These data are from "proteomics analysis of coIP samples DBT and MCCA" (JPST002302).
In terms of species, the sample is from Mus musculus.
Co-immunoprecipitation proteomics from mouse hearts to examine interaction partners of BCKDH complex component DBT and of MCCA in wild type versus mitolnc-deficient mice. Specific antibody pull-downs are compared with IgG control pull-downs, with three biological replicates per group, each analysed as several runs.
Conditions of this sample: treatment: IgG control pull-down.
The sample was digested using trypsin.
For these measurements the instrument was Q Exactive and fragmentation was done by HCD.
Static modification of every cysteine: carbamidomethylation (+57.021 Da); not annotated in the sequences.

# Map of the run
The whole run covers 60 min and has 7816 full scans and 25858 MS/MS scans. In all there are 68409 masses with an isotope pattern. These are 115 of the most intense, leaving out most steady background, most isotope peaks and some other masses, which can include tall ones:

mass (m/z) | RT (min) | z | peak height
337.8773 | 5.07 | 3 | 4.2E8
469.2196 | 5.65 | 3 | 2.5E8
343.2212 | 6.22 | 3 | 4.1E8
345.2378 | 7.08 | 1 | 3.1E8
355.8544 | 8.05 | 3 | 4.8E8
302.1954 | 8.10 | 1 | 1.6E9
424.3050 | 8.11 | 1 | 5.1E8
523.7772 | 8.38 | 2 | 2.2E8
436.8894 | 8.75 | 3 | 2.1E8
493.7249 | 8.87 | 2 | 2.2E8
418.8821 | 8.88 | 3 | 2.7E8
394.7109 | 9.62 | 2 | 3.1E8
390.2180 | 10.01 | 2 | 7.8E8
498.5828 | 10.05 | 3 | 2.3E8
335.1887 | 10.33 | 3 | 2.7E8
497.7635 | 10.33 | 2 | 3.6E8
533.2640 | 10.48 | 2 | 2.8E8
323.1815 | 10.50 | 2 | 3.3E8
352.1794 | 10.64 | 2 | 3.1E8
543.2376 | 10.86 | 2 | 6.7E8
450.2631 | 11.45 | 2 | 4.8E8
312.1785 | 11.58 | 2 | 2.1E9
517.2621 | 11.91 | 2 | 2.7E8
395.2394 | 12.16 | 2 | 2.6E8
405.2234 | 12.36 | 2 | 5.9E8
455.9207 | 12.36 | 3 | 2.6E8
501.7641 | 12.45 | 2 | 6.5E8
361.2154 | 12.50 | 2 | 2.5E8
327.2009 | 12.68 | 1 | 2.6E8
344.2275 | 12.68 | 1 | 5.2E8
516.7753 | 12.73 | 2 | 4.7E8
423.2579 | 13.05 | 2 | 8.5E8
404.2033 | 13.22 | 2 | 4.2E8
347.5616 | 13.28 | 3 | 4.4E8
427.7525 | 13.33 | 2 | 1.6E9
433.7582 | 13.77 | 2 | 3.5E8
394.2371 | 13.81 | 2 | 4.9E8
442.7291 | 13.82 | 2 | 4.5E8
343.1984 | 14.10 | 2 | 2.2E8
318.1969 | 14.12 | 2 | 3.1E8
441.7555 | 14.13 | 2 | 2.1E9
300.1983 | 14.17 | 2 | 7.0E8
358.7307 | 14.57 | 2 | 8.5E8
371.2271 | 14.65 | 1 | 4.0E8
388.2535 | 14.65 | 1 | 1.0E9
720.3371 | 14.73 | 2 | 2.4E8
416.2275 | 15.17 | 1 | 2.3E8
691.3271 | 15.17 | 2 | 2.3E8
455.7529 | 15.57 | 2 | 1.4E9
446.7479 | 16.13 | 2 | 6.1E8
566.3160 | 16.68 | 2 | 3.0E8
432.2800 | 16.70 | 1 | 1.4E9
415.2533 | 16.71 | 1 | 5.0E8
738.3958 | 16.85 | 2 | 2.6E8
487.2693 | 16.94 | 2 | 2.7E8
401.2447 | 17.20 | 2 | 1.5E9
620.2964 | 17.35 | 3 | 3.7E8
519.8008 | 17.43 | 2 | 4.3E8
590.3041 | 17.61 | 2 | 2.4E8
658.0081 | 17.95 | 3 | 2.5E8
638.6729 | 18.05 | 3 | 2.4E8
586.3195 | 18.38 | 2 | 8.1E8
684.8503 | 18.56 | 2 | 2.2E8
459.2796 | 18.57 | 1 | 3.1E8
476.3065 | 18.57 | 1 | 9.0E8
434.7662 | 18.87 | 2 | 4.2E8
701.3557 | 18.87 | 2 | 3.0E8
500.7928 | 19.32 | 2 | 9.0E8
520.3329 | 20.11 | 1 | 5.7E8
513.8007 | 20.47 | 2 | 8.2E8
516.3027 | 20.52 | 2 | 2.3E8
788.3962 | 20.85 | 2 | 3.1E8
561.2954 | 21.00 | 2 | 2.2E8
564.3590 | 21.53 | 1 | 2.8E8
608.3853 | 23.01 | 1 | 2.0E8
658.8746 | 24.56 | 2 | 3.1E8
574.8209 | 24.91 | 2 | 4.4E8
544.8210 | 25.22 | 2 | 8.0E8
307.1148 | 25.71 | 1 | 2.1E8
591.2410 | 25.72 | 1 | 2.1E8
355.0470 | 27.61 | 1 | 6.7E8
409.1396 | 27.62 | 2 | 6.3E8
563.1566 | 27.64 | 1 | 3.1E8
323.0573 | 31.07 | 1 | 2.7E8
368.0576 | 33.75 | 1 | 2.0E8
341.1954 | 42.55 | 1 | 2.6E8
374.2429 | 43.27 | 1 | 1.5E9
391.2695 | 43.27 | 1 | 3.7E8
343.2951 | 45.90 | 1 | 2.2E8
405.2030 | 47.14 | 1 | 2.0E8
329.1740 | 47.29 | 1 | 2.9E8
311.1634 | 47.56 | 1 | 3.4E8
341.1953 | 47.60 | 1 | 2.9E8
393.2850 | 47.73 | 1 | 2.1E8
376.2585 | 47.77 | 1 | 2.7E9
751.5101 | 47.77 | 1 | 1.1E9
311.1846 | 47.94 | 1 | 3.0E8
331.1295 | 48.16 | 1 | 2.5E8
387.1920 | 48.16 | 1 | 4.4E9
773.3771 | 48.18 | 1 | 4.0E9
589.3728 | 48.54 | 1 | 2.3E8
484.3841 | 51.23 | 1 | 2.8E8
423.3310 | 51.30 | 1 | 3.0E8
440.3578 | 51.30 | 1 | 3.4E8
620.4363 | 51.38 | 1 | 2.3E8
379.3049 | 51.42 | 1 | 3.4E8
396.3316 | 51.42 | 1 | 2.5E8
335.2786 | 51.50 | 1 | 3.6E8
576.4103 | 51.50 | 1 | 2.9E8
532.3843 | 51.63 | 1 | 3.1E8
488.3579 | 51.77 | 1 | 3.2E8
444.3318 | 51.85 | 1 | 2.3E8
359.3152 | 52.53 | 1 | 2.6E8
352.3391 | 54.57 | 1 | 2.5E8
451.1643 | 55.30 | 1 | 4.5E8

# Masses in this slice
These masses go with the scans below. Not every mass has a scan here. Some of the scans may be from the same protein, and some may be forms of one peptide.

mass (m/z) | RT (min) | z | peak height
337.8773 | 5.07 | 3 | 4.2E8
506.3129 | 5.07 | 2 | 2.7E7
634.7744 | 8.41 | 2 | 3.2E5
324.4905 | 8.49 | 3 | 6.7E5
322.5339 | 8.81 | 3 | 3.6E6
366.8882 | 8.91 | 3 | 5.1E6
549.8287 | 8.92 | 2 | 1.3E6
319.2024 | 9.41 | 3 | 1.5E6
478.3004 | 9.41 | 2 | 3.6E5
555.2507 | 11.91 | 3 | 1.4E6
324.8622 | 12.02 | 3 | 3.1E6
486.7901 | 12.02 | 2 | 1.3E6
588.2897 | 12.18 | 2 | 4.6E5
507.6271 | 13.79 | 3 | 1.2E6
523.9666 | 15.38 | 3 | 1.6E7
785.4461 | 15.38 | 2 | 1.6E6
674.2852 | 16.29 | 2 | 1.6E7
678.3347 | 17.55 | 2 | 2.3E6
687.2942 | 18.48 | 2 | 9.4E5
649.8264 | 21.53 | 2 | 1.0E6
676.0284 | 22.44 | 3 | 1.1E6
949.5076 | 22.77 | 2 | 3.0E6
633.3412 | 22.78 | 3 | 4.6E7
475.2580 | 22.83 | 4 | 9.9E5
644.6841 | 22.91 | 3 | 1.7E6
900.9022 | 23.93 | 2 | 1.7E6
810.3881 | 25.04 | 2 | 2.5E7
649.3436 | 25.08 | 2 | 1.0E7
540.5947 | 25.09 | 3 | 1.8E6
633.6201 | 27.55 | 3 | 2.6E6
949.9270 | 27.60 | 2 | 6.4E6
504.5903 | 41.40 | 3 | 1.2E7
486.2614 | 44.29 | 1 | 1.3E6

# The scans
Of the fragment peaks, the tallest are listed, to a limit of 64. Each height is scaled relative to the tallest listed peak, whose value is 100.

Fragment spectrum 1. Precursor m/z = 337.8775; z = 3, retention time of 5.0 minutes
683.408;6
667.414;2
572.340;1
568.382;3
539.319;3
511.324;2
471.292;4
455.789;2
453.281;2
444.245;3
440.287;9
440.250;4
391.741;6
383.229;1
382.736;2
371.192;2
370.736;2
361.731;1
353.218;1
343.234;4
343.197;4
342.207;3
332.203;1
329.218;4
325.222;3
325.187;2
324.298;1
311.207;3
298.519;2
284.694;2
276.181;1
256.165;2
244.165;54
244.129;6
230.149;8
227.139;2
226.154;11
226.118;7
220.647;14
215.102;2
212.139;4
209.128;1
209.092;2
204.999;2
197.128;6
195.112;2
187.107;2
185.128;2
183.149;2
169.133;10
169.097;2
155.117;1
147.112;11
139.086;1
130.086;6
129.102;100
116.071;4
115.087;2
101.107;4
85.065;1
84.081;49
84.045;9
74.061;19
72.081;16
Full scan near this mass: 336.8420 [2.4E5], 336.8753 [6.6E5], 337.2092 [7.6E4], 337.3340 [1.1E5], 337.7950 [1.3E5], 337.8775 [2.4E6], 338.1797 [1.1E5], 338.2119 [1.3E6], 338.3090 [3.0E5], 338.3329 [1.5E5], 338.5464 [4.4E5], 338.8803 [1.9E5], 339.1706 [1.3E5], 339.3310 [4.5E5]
Best candidate: KTPK(ac)TAVPK
Confidence in the match: probable
Matched peaks:
* 72.08 = imm(V)
* 74.06 = y1++
* 84.08 = imm(K-NH3)
* 101.11 = a1
* 129.10 = y1-H2O
* 130.09 = y1-NH3
* 147.11 = y1
* 212.14 = b2-H2O
* 226.15 = y2-H2O
* 227.14 = y2-NH3
* 230.15 = b2
* 244.17 = y2
* 325.19 = int(K(ac)TA-H2O)
* 325.22 = y3-H2O
* 332.20 = prec-NH3+++
* 343.20 = int(K(ac)TA)
* 343.23 = y3
* 382.74 = y7-H2O++
* 383.23 = y7-NH3++
* 391.74 = y7++
* 440.25 = int(PK(ac)TA)
* 539.32 = int(PK(ac)TAV)
* 667.41 = y6-H2O

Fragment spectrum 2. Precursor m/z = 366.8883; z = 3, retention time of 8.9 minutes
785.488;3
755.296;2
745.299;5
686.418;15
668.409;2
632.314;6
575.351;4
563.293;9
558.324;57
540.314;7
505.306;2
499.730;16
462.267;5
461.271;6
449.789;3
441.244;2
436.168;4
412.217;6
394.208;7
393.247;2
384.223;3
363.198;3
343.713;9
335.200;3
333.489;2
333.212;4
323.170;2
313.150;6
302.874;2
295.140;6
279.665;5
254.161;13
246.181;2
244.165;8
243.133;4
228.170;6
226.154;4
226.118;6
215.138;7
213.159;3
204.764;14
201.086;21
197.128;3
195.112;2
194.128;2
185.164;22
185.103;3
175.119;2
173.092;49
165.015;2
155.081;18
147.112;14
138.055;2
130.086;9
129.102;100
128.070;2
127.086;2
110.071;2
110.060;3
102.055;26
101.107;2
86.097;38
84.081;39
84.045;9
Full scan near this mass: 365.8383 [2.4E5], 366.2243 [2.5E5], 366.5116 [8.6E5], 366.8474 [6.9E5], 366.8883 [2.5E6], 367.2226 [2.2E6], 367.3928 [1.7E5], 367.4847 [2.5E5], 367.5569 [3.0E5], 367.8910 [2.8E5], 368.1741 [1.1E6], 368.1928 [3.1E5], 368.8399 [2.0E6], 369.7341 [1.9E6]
Best candidate: AELVKPGASVK
Confidence in the match: secure
Matched peaks:
* 84.05 = imm(E-H2O)
* 84.08 = imm(K-NH3)
* 86.10 = imm(L/I)
* 101.11 = imm(K)
* 102.06 = imm(E)
* 129.10 = y1-H2O
* 130.09 = y1-NH3
* 147.11 = y1
* 173.09 = a2
* 201.09 = b2
* 226.12 = int(PGA)
* 228.17 = y2-H2O
* 246.18 = y2
* 279.67 = y6++
* 313.15 = int(PGAS)
* 333.21 = y3
* 335.20 = y7-NH3++
* 343.71 = y7++
* 393.25 = y8++
* 412.22 = int(PGASV)
* 449.79 = y9++
* 461.27 = y5
* 505.31 = y10-H2O++
* 540.31 = y6-H2O
* 558.32 = y6
* 668.41 = y7-H2O
* 686.42 = y7
* 785.49 = y8

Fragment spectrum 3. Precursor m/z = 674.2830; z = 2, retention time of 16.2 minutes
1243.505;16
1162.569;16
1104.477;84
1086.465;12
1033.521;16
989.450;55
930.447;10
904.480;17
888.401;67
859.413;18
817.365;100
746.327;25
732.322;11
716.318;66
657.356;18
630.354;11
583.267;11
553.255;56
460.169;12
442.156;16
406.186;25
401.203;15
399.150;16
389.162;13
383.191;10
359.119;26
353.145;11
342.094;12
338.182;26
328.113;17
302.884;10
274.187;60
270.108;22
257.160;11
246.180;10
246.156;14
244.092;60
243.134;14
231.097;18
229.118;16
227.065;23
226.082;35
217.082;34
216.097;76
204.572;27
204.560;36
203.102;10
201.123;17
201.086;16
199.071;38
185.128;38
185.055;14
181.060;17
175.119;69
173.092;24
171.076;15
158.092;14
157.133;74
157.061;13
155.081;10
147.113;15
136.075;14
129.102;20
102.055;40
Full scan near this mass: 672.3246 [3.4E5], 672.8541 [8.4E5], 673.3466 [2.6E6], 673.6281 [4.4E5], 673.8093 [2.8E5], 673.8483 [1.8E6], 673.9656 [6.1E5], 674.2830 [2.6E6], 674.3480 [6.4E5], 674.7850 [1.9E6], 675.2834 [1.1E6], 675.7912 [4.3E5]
Best candidate: NEDTATYFCAR
Confidence in the match: secure
Matched peaks:
* 102.06 = imm(E)
* 136.08 = imm(Y)
* 155.08 = int(TA-H2O)
* 158.09 = y1-NH3
* 173.09 = int(TA)
* 175.12 = y1
* 199.07 = int(DT-H2O)
* 216.10 = a2
* 217.08 = int(DT)
* 226.08 = b2-H2O
* 227.07 = b2-NH3
* 244.09 = b2
* 246.16 = y2
* 342.09 = b3-NH3
* 359.12 = b3
* 389.16 = y3-NH3
* 406.19 = y3
* 442.16 = b4-H2O
* 460.17 = b4
* 553.26 = y4
* 716.32 = y5
* 817.37 = y6
* 888.40 = y7
* 989.45 = y8
* 1086.47 = y9-H2O
* 1104.48 = y9

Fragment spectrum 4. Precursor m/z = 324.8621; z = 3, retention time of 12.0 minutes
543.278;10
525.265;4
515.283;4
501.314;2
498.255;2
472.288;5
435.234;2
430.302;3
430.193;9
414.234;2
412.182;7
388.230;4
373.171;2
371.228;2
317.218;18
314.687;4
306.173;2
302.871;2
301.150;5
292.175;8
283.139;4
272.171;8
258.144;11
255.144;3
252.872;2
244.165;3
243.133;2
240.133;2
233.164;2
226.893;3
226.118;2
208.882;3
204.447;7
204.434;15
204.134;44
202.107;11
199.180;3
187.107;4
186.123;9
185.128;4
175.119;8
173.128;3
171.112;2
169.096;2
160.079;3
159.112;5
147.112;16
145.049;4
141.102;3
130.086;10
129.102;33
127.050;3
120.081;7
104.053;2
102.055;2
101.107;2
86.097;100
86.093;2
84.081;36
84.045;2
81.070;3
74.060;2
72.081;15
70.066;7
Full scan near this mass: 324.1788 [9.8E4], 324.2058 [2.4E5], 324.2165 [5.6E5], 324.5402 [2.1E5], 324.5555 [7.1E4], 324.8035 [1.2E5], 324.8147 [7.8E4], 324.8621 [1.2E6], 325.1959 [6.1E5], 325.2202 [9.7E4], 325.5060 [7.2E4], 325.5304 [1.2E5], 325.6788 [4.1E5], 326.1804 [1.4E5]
Best candidate: GDKELLIGK
Confidence in the match: probable
Matched peaks:
* 74.06 = y1++
* 84.05 = imm(E-H2O)
* 84.08 = imm(K-NH3)
* 86.10 = imm(L/I)
* 101.11 = imm(K)
* 102.06 = imm(E)
* 129.10 = y1-H2O
* 130.09 = y1-NH3
* 147.11 = y1
* 159.11 = y3++
* 171.11 = int(IG)
* 186.12 = y2-H2O
* 187.11 = y2-NH3
* 204.13 = y2
* 240.13 = int(KE-H2O)
* 243.13 = int(EL)
* 258.14 = int(KE)
* 283.14 = b3-H2O
* 301.15 = b3
* 317.22 = y3
* 371.23 = int(KEL)
* 373.17 = int(DKE)
* 412.18 = b4-H2O
* 430.19 = b4
* 430.30 = y4
* 515.28 = a5
* 525.27 = b5-H2O
* 543.28 = b5

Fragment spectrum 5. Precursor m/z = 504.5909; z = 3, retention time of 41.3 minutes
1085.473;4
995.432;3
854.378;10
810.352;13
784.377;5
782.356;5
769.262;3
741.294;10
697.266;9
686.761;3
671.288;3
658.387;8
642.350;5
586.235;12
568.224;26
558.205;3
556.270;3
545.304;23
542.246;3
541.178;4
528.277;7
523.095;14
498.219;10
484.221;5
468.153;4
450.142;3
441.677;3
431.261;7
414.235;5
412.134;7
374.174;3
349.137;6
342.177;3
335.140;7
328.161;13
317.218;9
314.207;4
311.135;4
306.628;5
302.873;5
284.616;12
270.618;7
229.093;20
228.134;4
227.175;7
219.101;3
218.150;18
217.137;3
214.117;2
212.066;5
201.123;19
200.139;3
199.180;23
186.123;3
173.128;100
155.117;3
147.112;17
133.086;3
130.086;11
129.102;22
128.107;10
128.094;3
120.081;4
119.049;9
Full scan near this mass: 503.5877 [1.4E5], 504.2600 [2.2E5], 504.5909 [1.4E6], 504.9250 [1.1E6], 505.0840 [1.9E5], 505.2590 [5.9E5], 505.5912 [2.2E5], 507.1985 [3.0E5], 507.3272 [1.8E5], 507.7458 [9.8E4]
Best candidate: AQEAQKHKENEAK as its M+1 isotope
Confidence in the match: outside chance
Matched peaks:
* 129.10 = y1-H2O
* 130.09 = y1-NH3
* 147.11 = y1
* 200.14 = y2-H2O
* 201.12 = y2-NH3
* 218.15 = y2
* 311.14 = b3-H2O

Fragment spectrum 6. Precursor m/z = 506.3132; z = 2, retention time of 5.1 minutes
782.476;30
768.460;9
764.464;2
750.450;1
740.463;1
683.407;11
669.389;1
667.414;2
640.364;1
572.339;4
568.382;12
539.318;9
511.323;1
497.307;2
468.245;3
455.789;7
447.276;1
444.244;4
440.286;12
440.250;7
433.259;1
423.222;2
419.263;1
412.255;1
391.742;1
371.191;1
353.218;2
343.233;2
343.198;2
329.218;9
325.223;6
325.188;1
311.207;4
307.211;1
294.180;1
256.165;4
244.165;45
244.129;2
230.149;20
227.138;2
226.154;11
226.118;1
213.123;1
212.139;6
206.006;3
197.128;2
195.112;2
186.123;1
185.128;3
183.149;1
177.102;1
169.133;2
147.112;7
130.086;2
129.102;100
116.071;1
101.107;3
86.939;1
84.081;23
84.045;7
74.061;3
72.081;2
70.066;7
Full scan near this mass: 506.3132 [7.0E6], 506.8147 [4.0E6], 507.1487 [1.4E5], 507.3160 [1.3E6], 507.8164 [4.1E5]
Same neutral mass as scan 1, at another charge and at about the same time. Shared peaks include scan 1's b2, y1, y2, y3 and y7++.
Best candidate: KTPK(ac)TAVPK
Confidence in the match: secure
Matched peaks:
* 70.07 = imm(P)
* 72.08 = imm(V)
* 74.06 = imm(T)
* 84.08 = imm(K-NH3)
* 101.11 = a1
* 129.10 = y1-H2O
* 130.09 = y1-NH3
* 147.11 = y1
* 212.14 = b2-H2O
* 213.12 = b2-NH3
* 226.15 = y2-H2O
* 227.14 = y2-NH3
* 230.15 = b2
* 244.17 = y2
* 325.19 = int(K(ac)TA-H2O)
* 325.22 = y3-H2O
* 343.20 = int(K(ac)TA)
* 343.23 = y3
* 391.74 = y7++
* 433.26 = b8++
* 440.25 = int(PK(ac)TA)
* 497.31 = b4
* 539.32 = int(PK(ac)TAV)
* 667.41 = y6-H2O
* 669.39 = b6
* 740.46 = a7
* 750.45 = b7-H2O
* 764.46 = y7-H2O
* 768.46 = b7
* 782.48 = y7

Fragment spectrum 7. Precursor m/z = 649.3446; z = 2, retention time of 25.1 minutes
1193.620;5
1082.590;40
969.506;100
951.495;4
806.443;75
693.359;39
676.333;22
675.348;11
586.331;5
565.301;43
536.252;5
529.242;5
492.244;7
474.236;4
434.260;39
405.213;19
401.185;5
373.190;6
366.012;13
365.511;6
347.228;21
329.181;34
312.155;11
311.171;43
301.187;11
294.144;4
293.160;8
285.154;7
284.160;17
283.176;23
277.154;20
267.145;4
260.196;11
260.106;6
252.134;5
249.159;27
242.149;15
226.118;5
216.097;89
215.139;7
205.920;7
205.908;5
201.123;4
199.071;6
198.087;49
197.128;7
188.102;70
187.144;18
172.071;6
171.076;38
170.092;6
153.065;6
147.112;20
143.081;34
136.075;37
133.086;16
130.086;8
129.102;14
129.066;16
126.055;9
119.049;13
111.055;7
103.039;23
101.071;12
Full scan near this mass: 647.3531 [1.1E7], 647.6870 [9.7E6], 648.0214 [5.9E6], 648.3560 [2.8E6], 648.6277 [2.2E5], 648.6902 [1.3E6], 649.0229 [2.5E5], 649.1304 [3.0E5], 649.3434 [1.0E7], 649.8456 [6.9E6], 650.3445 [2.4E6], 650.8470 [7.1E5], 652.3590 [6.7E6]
Best candidate: NTLYLQMSSLK
Confidence in the match: secure
Matched peaks:
* 101.07 = imm(Q)
* 129.10 = y1-H2O
* 130.09 = y1-NH3
* 136.08 = imm(Y)
* 147.11 = y1
* 187.14 = int(TL-CO)
* 188.10 = a2
* 197.13 = int(TL-H2O)
* 198.09 = b2-H2O
* 199.07 = b2-NH3
* 201.12 = int(SL)
* 215.14 = int(TL)
* 216.10 = b2
* 242.15 = int(LQ)
* 249.16 = int(LY-CO)
* 260.11 = int(QM)
* 260.20 = y2
* 277.15 = int(LY)
* 301.19 = a3
* 311.17 = b3-H2O
* 312.16 = b3-NH3
* 329.18 = b3
* 347.23 = y3
* 373.19 = int(LQM)
* 405.21 = int(YLQ)
* 434.26 = y4
* 474.24 = b4-H2O
* 492.24 = b4
* 536.25 = int(YLQM)
* 565.30 = y5
* 675.35 = y6-H2O
* 676.33 = y6-NH3
* 693.36 = y6
* 806.44 = y7
* 951.50 = y8-H2O
* 969.51 = y8
* 1082.59 = y9

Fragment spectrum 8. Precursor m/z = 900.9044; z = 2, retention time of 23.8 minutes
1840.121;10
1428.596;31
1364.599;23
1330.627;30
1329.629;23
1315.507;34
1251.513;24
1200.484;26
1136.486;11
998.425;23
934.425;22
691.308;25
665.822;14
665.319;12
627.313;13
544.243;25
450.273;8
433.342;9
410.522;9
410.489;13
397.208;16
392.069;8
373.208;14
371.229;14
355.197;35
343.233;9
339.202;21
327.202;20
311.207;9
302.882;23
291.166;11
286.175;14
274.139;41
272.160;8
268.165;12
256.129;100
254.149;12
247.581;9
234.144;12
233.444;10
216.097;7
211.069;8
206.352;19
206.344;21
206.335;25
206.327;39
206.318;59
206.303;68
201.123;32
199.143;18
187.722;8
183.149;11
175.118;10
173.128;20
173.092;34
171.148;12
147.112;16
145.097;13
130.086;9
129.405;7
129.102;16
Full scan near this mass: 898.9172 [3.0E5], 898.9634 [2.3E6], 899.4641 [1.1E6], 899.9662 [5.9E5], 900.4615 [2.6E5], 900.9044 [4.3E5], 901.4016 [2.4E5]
Best candidate: TATVLDSDGSYFM(ox)YSK
Confidence in the match: secure
Matched peaks:
* 129.10 = y1-H2O
* 130.09 = y1-NH3
* 145.10 = a2
* 147.11 = y1
* 173.09 = b2
* 234.14 = y2
* 254.15 = int(ATV-H2O)
* 256.13 = b3-H2O
* 272.16 = int(ATV)
* 274.14 = b3
* 355.20 = b4-H2O
* 373.21 = b4
* 397.21 = y3
* 544.24 = y4
* 627.31 = y5-CH4SO
* 691.31 = y5
* 934.43 = y8-CH4SO
* 998.43 = y8
* 1136.49 = y10-CH4SO
* 1200.48 = y10
* 1251.51 = y11-CH4SO
* 1315.51 = y11
* 1364.60 = y12-CH4SO
* 1428.60 = y12

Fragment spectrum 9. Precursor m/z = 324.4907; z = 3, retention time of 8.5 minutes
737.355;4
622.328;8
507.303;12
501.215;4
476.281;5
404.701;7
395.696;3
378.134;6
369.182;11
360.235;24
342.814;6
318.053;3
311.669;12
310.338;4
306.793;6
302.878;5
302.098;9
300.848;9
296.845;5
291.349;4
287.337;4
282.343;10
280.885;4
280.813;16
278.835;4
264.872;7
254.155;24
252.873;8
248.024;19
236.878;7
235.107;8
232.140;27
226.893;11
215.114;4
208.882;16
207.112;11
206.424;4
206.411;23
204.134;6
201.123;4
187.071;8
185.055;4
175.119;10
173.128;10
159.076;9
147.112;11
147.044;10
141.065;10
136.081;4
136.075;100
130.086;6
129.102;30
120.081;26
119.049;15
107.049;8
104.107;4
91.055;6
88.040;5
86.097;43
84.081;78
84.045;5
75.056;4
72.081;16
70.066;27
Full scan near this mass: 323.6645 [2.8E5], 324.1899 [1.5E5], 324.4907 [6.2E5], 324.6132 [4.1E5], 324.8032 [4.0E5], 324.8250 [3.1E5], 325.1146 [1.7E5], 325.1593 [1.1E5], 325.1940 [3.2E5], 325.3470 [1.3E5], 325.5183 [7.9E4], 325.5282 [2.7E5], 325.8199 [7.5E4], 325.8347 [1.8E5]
Best candidate: YADDFKGR
Confidence in the match: secure
Matched peaks:
* 84.08 = imm(K-NH3)
* 88.04 = imm(D)
* 120.08 = imm(F)
* 136.08 = imm(Y)
* 175.12 = y1
* 207.11 = a2
* 215.11 = y2-NH3
* 232.14 = y2
* 235.11 = b2
* 254.16 = y4++
* 302.10 = int(ADD)
* 311.67 = y5++
* 360.24 = y3
* 369.18 = y6++
* 395.70 = y7-H2O++
* 404.70 = y7++
* 507.30 = y4
* 622.33 = y5
* 737.36 = y6

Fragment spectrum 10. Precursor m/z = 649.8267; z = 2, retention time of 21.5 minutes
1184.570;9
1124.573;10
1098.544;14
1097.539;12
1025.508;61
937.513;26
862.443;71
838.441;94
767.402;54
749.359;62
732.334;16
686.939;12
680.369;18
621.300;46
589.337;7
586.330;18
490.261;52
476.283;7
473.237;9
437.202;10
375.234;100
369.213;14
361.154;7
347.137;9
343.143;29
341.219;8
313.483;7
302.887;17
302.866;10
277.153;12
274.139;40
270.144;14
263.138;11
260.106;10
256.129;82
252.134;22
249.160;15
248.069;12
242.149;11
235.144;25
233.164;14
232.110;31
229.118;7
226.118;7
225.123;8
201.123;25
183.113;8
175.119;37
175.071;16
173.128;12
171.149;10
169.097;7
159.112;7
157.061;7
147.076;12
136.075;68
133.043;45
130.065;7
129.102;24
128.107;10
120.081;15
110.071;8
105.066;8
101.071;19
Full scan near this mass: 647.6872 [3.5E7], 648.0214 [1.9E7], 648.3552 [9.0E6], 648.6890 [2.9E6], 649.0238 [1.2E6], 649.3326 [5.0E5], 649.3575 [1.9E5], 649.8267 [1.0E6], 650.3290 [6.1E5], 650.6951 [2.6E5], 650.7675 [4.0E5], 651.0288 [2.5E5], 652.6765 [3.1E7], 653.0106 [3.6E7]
Best candidate: SSVYLQMN(deam)SLR
Confidence in the match: secure
Matched peaks:
* 101.07 = imm(Q)
* 136.08 = imm(Y)
* 147.08 = a2
* 157.06 = b2-H2O
* 173.13 = int(SL-CO)
* 175.07 = b2
* 175.12 = y1
* 183.11 = int(SL-H2O)
* 201.12 = int(SL)
* 232.11 = int(QM-CO)
* 235.14 = int(VY-CO)
* 242.15 = int(LQ)
* 249.16 = int(YL-CO)
* 256.13 = b3-H2O
* 260.11 = int(QM)
* 263.14 = int(VY)
* 274.14 = b3
* 277.15 = int(YL)
* 375.23 = y3
* 437.20 = b4
* 473.24 = y4-NH3
* 490.26 = y4
* 621.30 = y5
* 732.33 = y6-NH3
* 749.36 = y6
* 862.44 = y7
* 1025.51 = y8
* 1124.57 = y9

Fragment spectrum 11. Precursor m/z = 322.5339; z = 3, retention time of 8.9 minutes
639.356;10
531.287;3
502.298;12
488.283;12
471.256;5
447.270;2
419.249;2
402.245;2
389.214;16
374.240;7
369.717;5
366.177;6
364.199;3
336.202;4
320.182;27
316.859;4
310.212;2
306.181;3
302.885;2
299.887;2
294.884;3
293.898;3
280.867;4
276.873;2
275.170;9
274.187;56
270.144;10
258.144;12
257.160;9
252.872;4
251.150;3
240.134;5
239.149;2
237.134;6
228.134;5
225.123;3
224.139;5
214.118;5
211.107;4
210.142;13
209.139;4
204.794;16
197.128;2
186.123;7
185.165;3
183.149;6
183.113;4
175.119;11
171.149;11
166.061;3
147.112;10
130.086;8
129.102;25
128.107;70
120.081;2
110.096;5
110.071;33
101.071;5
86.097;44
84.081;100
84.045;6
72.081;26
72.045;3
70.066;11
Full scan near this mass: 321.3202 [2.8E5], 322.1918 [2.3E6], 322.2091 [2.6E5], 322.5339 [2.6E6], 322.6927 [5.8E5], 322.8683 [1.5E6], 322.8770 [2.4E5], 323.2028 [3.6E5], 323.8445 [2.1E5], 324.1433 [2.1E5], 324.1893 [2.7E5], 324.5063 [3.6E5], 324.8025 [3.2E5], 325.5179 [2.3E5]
Best candidate: KVVHLDVR
Confidence in the match: secure
Matched peaks:
* 72.08 = imm(V)
* 84.08 = imm(K-NH3)
* 86.10 = imm(L/I)
* 110.07 = imm(H)
* 175.12 = y1
* 224.14 = b4-NH3++
* 257.16 = y2-NH3
* 274.19 = y2
* 310.21 = b3-NH3
* 316.86 = prec-NH3+++
* 320.18 = y5++
* 336.20 = int(VVH)
* 366.18 = int(HLD)
* 369.72 = y6++
* 389.21 = y3
* 419.25 = y7++
* 447.27 = b4-NH3
* 502.30 = y4
* 639.36 = y5

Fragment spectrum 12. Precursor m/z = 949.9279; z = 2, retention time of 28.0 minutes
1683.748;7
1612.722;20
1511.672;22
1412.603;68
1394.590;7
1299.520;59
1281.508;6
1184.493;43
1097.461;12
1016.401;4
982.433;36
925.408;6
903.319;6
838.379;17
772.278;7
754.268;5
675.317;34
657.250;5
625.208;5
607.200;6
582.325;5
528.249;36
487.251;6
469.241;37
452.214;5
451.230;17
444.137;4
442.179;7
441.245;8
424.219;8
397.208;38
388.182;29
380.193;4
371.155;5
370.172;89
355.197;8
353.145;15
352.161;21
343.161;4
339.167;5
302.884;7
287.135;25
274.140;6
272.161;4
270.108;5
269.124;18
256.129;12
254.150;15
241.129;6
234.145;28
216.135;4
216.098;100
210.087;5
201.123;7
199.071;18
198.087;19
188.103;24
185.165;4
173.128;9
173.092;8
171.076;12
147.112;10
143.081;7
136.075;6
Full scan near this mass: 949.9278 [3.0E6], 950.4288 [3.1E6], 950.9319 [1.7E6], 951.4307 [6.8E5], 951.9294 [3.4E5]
Compared with scan 8, this peptide measures about 98.05 Da heavier. Recurring here: scan 8's y1, y2 and y3.
Best candidate: NTATVLDSDGSYFMYSK
Confidence in the match: secure
Matched peaks:
* 136.08 = imm(Y)
* 147.11 = y1
* 173.09 = int(TA)
* 173.13 = int(TV-CO)
* 188.10 = a2
* 198.09 = b2-H2O
* 199.07 = b2-NH3
* 201.12 = int(TV)
* 216.10 = b2
* 216.14 = y2-H2O
* 234.15 = y2
* 254.15 = int(ATV-H2O)
* 256.13 = int(TAT-H2O)
* 269.12 = b3-H2O
* 270.11 = b3-NH3
* 272.16 = int(ATV)
* 274.14 = int(TAT)
* 287.14 = b3
* 370.17 = b4-H2O
* 371.16 = b4-NH3
* 388.18 = b4
* 397.21 = y3
* 442.18 = int(YFM)
* 469.24 = b5-H2O
* 487.25 = b5
* 528.25 = y4
* 582.33 = b6-H2O
* 675.32 = y5
* 838.38 = y6
* 925.41 = y7
* 982.43 = y8
* 1097.46 = y9
* 1184.49 = y10
* 1281.51 = y11-H2O
* 1299.52 = y11
* 1394.59 = y12-H2O
* 1412.60 = y12
* 1511.67 = y13
* 1612.72 = y14
* 1683.75 = y15

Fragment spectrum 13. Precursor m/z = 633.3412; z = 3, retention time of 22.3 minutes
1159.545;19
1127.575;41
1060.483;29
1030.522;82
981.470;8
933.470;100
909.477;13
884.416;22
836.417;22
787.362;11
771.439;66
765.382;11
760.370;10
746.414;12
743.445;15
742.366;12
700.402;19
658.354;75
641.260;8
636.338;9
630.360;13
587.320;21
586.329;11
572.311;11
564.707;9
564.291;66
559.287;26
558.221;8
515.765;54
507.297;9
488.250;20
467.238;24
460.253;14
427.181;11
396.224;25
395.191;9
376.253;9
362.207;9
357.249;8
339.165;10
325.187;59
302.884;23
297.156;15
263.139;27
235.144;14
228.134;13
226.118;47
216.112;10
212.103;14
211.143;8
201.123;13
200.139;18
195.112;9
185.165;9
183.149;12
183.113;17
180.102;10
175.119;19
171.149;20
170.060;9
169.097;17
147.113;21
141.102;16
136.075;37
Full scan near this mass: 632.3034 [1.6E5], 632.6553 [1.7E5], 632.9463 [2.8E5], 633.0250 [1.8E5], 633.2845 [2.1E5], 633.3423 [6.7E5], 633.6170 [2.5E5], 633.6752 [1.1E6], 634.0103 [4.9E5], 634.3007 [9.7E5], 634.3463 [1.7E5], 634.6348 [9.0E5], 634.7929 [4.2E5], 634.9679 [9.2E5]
Best candidate: APQVYVLPPPAEEMTKK
Confidence in the match: secure
Matched peaks:
* 136.08 = imm(Y)
* 141.10 = a2
* 147.11 = y1
* 169.10 = b2
* 183.15 = int(LP-CO)
* 195.11 = int(PP)
* 200.14 = int(QV-CO)
* 211.14 = int(LP)
* 226.12 = int(PQ)
* 228.13 = int(QV)
* 235.14 = int(VY-CO)
* 263.14 = int(VY)
* 297.16 = b3
* 325.19 = int(PQV)
* 362.21 = int(VYV)
* 376.25 = y3
* 395.19 = int(PPAE)
* 396.22 = b4
* 427.18 = int(PAEE)
* 467.24 = y8++
* 488.25 = int(PQVY)
* 507.30 = y4
* 515.77 = y9++
* 558.22 = int(PAEEM)
* 559.29 = b5
* 564.29 = y10++
* 587.32 = int(PQVYV)
* 630.36 = a6
* 636.34 = y5
* 658.35 = b6
* 700.40 = int(PQVYVL)
* 743.45 = a7
* 765.38 = y6
* 771.44 = b7
* 836.42 = y7
* 933.47 = y8
* 1030.52 = y9
* 1127.58 = y10

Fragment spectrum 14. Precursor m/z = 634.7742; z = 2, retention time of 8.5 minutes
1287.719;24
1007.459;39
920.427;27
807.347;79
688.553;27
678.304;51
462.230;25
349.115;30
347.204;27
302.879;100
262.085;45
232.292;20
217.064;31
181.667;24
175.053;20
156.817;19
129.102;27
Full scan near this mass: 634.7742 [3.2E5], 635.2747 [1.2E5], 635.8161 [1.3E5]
Best candidate: M(ox)NSLQ(deam)TDDTAR
Confidence in the match: secure
Matched peaks:
* 262.09 = b2
* 347.20 = y3
* 349.12 = b3
* 462.23 = y4
* 678.30 = y6
* 807.35 = y7
* 920.43 = y8
* 1007.46 = y9

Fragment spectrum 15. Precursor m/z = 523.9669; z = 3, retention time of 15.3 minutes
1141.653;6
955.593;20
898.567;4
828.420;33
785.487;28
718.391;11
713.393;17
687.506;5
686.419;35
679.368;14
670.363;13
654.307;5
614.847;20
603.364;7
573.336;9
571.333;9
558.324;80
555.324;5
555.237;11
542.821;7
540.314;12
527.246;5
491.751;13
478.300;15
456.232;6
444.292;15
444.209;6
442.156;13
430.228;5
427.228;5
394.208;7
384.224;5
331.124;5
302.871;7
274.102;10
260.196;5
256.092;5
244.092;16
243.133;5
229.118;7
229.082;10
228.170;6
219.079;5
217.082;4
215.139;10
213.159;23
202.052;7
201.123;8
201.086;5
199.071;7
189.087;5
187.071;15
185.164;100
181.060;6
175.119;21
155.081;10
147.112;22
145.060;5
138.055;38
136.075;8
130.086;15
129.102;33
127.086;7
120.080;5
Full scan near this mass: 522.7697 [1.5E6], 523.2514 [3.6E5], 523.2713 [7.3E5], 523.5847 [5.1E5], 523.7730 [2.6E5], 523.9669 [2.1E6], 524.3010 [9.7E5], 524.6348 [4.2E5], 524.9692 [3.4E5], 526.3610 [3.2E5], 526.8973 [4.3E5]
Best candidate: LVESGEGLVKPGGSLK
Confidence in the match: secure
Matched peaks:
* 127.09 = int(PG-CO)
* 129.10 = y1-H2O
* 130.09 = y1-NH3
* 145.06 = int(SG)
* 147.11 = y1
* 155.08 = int(PG)
* 185.16 = a2
* 187.07 = int(GE)
* 189.09 = int(ES-CO)
* 199.07 = int(ES-H2O)
* 201.12 = int(SL)
* 213.16 = b2
* 217.08 = int(ES)
* 228.17 = int(VK)
* 229.12 = int(VE)
* 244.09 = int(GEG)
* 256.09 = int(ESG-H2O)
* 260.20 = y2
* 274.10 = int(ESG)
* 331.12 = int(SGEG)
* 478.30 = y10++
* 540.31 = y6-H2O
* 542.82 = y11++
* 558.32 = y6
* 571.33 = y12++
* 614.85 = y13++
* 654.31 = b7-H2O
* 670.36 = y14-H2O++
* 679.37 = y14++
* 686.42 = y7
* 785.49 = y8
* 898.57 = y9
* 955.59 = y10
* 1141.65 = y12

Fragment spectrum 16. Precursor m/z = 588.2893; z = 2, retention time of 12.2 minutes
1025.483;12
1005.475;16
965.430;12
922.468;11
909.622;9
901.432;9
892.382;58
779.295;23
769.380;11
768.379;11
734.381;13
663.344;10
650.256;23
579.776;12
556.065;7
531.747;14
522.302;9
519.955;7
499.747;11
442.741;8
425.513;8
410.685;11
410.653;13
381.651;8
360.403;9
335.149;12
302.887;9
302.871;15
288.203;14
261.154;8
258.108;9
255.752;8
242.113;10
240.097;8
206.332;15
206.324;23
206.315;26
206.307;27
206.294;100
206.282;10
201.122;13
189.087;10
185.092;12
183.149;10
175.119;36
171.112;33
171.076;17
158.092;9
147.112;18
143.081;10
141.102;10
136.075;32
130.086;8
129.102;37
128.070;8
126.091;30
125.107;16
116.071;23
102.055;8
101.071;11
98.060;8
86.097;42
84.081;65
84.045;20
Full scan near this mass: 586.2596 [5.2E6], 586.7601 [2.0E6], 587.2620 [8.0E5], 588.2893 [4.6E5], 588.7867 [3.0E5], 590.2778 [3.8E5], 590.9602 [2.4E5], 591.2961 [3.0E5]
Best candidate: (ac)-KLLEGEECR
Confidence in the match: favoured
Other possibilities: K(ac)LLEGEECR, outside chance
Positional isomers that this scan does not fully resolve.
Matched peaks, taking the likeliest candidate:
* 84.05 = imm(E-H2O)
* 84.08 = imm(K-NH3)
* 86.10 = imm(L/I)
* 102.06 = imm(E)
* 158.09 = y1-NH3
* 171.11 = b1
* 175.12 = y1
* 335.15 = y2
* 579.78 = prec-NH3++
* 650.26 = y5
* 779.30 = y6
* 892.38 = y7

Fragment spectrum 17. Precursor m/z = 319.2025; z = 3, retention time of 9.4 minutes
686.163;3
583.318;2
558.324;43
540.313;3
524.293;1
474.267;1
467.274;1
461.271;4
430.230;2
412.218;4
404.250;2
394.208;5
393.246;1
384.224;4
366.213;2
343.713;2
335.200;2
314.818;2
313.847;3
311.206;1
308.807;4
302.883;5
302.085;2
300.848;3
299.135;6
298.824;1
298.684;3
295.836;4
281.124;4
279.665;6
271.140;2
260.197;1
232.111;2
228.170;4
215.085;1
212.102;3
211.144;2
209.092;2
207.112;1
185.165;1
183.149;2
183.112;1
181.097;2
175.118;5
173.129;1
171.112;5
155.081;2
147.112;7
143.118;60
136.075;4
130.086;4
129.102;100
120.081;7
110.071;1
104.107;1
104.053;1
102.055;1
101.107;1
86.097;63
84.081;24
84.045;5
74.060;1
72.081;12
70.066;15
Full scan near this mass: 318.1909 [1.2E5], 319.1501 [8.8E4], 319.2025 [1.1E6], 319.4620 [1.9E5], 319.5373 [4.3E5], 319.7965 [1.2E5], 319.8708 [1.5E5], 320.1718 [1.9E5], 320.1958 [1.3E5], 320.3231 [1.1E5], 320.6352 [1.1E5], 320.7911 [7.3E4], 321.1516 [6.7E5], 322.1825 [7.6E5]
Compared with scan 15, the neutral mass is about 614.29 Da lighter. The peaks in common include scan 15's y1, y2 and y6.
Best candidate: GLVKPGGSLK
Confidence in the match: secure
Matched peaks:
* 70.07 = imm(P)
* 72.08 = imm(V)
* 74.06 = y1++
* 84.08 = imm(K-NH3)
* 86.10 = imm(L/I)
* 101.11 = imm(K)
* 129.10 = y1-H2O
* 130.09 = y1-NH3
* 143.12 = a2
* 147.11 = y1
* 155.08 = int(PG)
* 171.11 = b2
* 212.10 = int(PGG)
* 228.17 = int(VK)
* 260.20 = y2
* 279.67 = y6++
* 299.14 = int(PGGS)
* 335.20 = y7-NH3++
* 343.71 = y7++
* 393.25 = y8++
* 404.25 = y4
* 412.22 = int(PGGSL)
* 461.27 = y5
* 540.31 = y6-H2O
* 558.32 = y6

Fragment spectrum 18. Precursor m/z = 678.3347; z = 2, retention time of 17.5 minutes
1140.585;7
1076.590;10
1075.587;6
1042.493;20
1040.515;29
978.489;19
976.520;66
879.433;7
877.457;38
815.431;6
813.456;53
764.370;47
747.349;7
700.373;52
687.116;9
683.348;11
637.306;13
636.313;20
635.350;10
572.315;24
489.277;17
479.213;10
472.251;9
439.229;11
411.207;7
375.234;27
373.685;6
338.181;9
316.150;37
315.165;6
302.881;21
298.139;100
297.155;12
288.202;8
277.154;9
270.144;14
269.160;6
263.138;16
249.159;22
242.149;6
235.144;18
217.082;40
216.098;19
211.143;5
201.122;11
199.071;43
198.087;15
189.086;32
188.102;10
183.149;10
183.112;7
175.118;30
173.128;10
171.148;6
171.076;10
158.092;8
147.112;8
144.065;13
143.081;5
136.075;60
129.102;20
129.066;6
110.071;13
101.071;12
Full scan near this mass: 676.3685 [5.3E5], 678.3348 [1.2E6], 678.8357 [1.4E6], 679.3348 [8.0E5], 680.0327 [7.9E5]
Best candidate: (ac)-SSVYLQM(ox)NSLR
Confidence in the match: probable
Matched peaks:
* 101.07 = imm(Q)
* 136.08 = imm(Y)
* 158.09 = y1-NH3
* 173.13 = int(SL-CO)
* 175.12 = y1
* 183.11 = int(SL-H2O)
* 189.09 = a2
* 199.07 = b2-H2O
* 201.12 = int(SL)
* 217.08 = b2
* 235.14 = int(VY-CO)
* 242.15 = int(LQ)
* 249.16 = int(YL-CO)
* 263.14 = int(VY)
* 277.15 = int(YL)
* 288.20 = y2
* 297.16 = int(NSL-H2O)
* 298.14 = b3-H2O
* 315.17 = int(NSL)
* 316.15 = b3
* 373.69 = y6-H2O++
* 375.23 = y3
* 439.23 = y7++
* 472.25 = y4-NH3
* 479.21 = b4
* 489.28 = y4
* 572.32 = y5-CH4SO
* 636.31 = y5
* 700.37 = y6-CH4SO
* 747.35 = y6-NH3
* 764.37 = y6
* 813.46 = y7-CH4SO
* 877.46 = y7
* 976.52 = y8-CH4SO
* 1040.52 = y8
* 1075.59 = y9-CH4SO

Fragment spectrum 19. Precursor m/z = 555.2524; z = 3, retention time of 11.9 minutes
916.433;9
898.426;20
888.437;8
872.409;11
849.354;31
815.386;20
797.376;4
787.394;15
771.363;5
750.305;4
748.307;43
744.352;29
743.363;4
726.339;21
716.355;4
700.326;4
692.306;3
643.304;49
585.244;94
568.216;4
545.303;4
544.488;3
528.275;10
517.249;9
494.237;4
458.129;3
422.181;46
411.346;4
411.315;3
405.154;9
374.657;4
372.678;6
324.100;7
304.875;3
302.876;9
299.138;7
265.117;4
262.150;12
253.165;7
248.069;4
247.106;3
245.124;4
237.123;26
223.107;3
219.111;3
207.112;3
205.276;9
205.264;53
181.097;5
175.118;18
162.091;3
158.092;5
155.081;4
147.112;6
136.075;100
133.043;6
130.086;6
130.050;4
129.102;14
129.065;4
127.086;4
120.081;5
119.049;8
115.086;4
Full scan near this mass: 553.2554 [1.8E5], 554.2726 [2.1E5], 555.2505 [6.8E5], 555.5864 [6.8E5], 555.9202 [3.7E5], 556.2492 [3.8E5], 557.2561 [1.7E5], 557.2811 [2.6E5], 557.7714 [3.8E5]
Best candidate: LREEDTATYYCSR
Confidence in the match: secure
Matched peaks:
* 127.09 = b2-NH3++
* 133.04 = imm(C(cam))
* 136.08 = imm(Y)
* 158.09 = y1-NH3
* 175.12 = y1
* 237.12 = int(TY-CO)
* 245.12 = y2-NH3
* 247.11 = int(TY-H2O)
* 248.07 = int(CS)
* 253.17 = b2-NH3
* 262.15 = y2
* 265.12 = int(TY)
* 324.10 = int(YC)
* 372.68 = b6++
* 374.66 = y5++
* 405.15 = y3-NH3
* 422.18 = y3
* 528.28 = b4
* 568.22 = y4-NH3
* 585.24 = y4
* 643.30 = b5
* 716.36 = a6
* 726.34 = b6-H2O
* 744.35 = b6
* 748.31 = y5
* 787.39 = a7
* 797.38 = b7-H2O
* 815.39 = b7
* 849.35 = y6
* 888.44 = a8
* 898.43 = b8-H2O
* 916.43 = b8

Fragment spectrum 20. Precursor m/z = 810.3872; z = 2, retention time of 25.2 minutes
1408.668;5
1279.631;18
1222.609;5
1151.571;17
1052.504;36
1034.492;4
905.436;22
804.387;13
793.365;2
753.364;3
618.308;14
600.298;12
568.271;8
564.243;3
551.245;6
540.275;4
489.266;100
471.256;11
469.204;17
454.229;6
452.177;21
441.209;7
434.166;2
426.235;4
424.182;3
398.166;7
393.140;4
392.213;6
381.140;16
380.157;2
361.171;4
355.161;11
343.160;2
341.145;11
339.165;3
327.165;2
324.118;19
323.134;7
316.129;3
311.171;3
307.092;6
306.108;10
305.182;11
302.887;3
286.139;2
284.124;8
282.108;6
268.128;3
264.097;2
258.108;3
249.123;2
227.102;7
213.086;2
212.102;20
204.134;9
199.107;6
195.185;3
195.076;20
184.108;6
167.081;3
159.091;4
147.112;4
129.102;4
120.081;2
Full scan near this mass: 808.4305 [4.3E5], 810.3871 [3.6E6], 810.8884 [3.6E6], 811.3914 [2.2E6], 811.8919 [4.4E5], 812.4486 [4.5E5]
Best candidate: NPEGAVFTWEPSTGK
Confidence in the match: secure
Matched peaks:
* 120.08 = imm(F)
* 129.10 = y1-H2O
* 147.11 = y1
* 159.09 = imm(W)
* 184.11 = a2
* 195.08 = b2-NH3
* 199.11 = int(PE-CO)
* 204.13 = y2
* 212.10 = b2
* 227.10 = int(PE)
* 249.12 = int(FT)
* 258.11 = int(EGA)
* 268.13 = int(PST-H2O)
* 284.12 = int(PEG)
* 286.14 = int(PST)
* 305.18 = y3
* 316.13 = int(WE)
* 323.13 = b3-H2O
* 324.12 = b3-NH3
* 341.15 = b3
* 343.16 = int(PSTG)
* 355.16 = int(PEGA)
* 380.16 = b4-H2O
* 381.14 = b4-NH3
* 392.21 = y4
* 398.17 = b4
* 441.21 = a5
* 452.18 = b5-NH3
* 454.23 = int(PEGAV)
* 469.20 = b5
* 471.26 = y5-H2O
* 489.27 = y5
* 540.28 = a6
* 551.25 = b6-NH3
* 564.24 = int(FTWE)
* 568.27 = b6
* 600.30 = y6-H2O
* 618.31 = y6
* 753.36 = y14++
* 804.39 = y7
* 905.44 = y8
* 1034.49 = y9-H2O
* 1052.50 = y9
* 1151.57 = y10
* 1222.61 = y11
* 1279.63 = y12
* 1408.67 = y13

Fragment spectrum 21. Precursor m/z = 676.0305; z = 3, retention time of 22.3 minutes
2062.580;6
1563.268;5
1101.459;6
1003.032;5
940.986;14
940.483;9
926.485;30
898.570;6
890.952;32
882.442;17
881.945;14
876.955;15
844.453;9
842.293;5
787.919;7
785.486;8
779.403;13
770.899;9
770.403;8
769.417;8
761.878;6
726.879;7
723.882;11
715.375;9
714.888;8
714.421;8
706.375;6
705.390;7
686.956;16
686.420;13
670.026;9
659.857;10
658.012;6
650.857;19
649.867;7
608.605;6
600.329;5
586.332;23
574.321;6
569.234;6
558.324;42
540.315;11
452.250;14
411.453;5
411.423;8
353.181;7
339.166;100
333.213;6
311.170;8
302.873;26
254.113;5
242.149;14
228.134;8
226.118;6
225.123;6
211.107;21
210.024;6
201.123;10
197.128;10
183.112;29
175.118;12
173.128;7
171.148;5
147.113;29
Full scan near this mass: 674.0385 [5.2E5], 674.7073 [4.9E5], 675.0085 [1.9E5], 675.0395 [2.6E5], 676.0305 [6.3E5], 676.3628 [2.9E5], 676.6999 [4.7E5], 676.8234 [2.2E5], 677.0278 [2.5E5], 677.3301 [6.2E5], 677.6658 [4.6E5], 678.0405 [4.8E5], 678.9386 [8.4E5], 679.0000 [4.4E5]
Compared with scan 2, the neutral mass is about 927.43 Da heavier. The peaks in common include scan 2's y1, y3, y6, y7 and y8.
Best candidate: QVQLQ(deam)QSDAELVKPGASVK
Confidence in the match: uncertain
Other possibilities: QVQLQQ(deam)SDAELVKPGASVK, outside chance
Positional isomers that this scan does not fully resolve.
Matched peaks, taking the likeliest candidate:
* 147.11 = y1
* 211.11 = b2-NH3
* 226.12 = int(PGA)
* 228.13 = b2
* 242.15 = int(QL)
* 333.21 = y3
* 339.17 = b3-NH3
* 452.25 = b4-NH3
* 540.32 = y6-H2O
* 558.32 = y6
* 650.86 = y13++
* 670.03 = prec-H2O+++
* 686.42 = y7
* 706.38 = y14-NH3++
* 714.89 = y14++
* 770.40 = y15-H2O++
* 770.90 = y15-NH3++
* 779.40 = y15++
* 785.49 = y8
* 881.95 = b17-H2O++
* 882.44 = b17-NH3++
* 890.95 = b17++
* 898.57 = y9
* 940.48 = b18++
* 940.99 = b18++ iso1

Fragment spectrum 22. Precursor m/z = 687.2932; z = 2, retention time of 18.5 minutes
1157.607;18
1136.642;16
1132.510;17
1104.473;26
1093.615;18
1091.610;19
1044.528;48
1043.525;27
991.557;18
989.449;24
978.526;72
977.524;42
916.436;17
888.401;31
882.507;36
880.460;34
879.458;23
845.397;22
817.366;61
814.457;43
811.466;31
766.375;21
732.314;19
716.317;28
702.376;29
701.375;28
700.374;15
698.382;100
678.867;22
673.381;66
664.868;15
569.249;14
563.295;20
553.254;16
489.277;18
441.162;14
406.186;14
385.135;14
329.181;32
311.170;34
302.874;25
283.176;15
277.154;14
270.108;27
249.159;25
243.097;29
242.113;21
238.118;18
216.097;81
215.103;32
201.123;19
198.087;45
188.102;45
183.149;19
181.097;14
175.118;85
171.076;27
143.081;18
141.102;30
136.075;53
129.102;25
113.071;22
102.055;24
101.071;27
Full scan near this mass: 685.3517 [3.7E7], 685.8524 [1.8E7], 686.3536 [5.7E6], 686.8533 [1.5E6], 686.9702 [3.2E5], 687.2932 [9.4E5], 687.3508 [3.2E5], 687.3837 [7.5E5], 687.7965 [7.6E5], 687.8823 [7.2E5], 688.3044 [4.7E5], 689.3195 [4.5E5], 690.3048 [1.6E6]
Relative to scan 3, this peptide measures about 26.02 Da heavier. Recurring here: that scan's y1, y3, y4, y5, y6, y7, y8 and y9. Shifted by that mass: that scan's b2 to 270.11, b3 to 385.14.
Best candidate: (+26)-NEDTATYFCAR
Confidence in the match: probable
Matched peaks:
* 102.06 = imm(E)
* 113.07 = a1
* 136.08 = imm(Y)
* 175.12 = y1
* 242.11 = a2
* 270.11 = b2
* 385.14 = b3
* 406.19 = y3
* 553.25 = y4
* 716.32 = y5
* 817.37 = y6
* 888.40 = y7
* 989.45 = y8
* 1104.47 = y9

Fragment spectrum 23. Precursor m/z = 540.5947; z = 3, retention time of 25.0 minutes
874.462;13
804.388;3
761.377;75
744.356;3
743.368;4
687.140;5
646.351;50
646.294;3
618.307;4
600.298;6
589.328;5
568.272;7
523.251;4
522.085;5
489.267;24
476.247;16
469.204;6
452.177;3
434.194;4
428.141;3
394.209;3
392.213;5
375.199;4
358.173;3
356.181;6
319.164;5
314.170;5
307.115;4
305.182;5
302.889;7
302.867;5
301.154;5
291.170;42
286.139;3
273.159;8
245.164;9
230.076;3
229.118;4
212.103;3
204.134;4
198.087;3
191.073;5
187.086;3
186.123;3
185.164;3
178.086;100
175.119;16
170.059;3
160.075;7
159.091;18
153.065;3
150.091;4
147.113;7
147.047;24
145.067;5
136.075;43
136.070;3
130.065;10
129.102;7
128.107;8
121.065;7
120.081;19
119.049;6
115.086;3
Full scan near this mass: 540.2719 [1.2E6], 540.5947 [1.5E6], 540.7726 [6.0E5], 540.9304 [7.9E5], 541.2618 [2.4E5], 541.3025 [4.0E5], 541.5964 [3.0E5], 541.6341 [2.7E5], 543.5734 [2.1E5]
The same neutral mass as scan 20, at another charge and at about the same time. The peaks in common include scan 20's b6, y1, y2, y3, y4, y5, y6 and y7.
Best candidate: NPEGAVFTWEPSTGK
Confidence in the match: secure
Matched peaks:
* 120.08 = imm(F)
* 129.10 = y1-H2O
* 147.11 = y1
* 159.09 = imm(W)
* 186.12 = y2-H2O
* 204.13 = y2
* 212.10 = b2
* 305.18 = y3
* 392.21 = y4
* 452.18 = b5-NH3
* 469.20 = b5
* 489.27 = y5
* 568.27 = b6
* 600.30 = y6-H2O
* 618.31 = y6
* 744.36 = y14-H2O++
* 804.39 = y7

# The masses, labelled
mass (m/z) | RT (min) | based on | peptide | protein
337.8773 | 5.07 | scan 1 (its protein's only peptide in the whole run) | KTPK(ac)TAVPK | Naca (rests on one peptide)
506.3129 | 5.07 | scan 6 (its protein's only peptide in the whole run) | KTPK(ac)TAVPK | Naca (rests on one peptide)
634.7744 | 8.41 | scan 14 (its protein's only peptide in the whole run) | M(ox)NSLQ(deam)TDDTAR | IgM heavy chain VDJ region (X5J5N0) (rests on one peptide)
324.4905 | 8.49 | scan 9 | YADDFKGR | Igh
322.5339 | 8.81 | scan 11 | KVVHLDVR | Aifm1
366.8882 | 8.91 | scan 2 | AELVKPGASVK | Ig-like domain-containing protein (Q9D8L4) (or a close relative)
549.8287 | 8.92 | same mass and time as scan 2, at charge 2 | AELVKPGASVK | Ig-like domain-containing protein (Q9D8L4) (or a close relative)
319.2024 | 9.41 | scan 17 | GLVKPGGSLK | MAb 44B1 heavy chain (A0A0E4B366)
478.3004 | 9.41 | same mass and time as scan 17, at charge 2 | GLVKPGGSLK | MAb 44B1 heavy chain (A0A0E4B366)
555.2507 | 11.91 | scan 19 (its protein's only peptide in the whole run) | LREEDTATYYCSR | Anti-V3 immunglobulin heavy chain (A0A978W7C8) (rests on one peptide)
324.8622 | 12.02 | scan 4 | GDKELLIGK | Fga
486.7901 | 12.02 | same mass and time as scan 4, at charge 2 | GDKELLIGK | Fga
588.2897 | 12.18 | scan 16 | (ac)-KLLEGEECR (site uncertain) | KRT2 of Homo sapiens (or a close relative), a contaminant
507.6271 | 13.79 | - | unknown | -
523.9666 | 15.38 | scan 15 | LVESGEGLVKPGGSLK | MAb 44B1 heavy chain (A0A0E4B366)
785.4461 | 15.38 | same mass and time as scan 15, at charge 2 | LVESGEGLVKPGGSLK | MAb 44B1 heavy chain (A0A0E4B366)
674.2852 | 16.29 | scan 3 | NEDTATYFCAR | Igh
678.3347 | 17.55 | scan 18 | (ac)-SSVYLQM(ox)NSLR | Ighv6-6
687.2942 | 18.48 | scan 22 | (+26)-NEDTATYFCAR | Igh
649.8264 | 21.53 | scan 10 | SSVYLQMN(deam)SLR | Ighv6-6
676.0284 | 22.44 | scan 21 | QVQLQ(deam)QSDAELVKPGASVK (site uncertain) | a variant or close relative of Ig-like domain-containing protein (Q9D8L4)
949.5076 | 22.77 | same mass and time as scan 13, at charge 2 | APQVYVLPPPAEEMTKK | Ig-like domain-containing protein (Q9D8L4)
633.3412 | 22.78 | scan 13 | APQVYVLPPPAEEMTKK | Ig-like domain-containing protein (Q9D8L4)
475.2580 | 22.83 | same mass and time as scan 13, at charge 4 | APQVYVLPPPAEEMTKK | Ig-like domain-containing protein (Q9D8L4)
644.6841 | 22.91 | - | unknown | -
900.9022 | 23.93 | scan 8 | TATVLDSDGSYFM(ox)YSK | Ig-like domain-containing protein (Q9D8L4)
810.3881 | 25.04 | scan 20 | NPEGAVFTWEPSTGK | Igh-VJ558
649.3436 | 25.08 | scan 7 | NTLYLQMSSLK | MAb 44B1 heavy chain (A0A0E4B366)
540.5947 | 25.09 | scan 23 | NPEGAVFTWEPSTGK | Igh-VJ558
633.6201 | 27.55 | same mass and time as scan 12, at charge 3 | NTATVLDSDGSYFMYSK | Ig-like domain-containing protein (Q9D8L4)
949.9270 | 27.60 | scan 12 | NTATVLDSDGSYFMYSK | Ig-like domain-containing protein (Q9D8L4)
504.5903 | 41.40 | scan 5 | AQEAQKHKENEAK as its M+1 isotope (only a guess) | -
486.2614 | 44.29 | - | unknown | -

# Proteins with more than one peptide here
- Scans 2, 8, 12, 13 and 21: 5 peptides of Ig-like domain-containing protein (Q9D8L4) or of its close relatives.
- Scans 3, 9 and 22: 2 peptides of Igh protein (Igh, Q99LA6). These scans cover residues 79-86 and 107-117 of its 484 residues.
- Scans 7, 15 and 17: 3 peptides of MAb 44B1 heavy chain (HC, A0A0E4B366). These scans cover residues 23-38 and 96-106 of its 472 residues.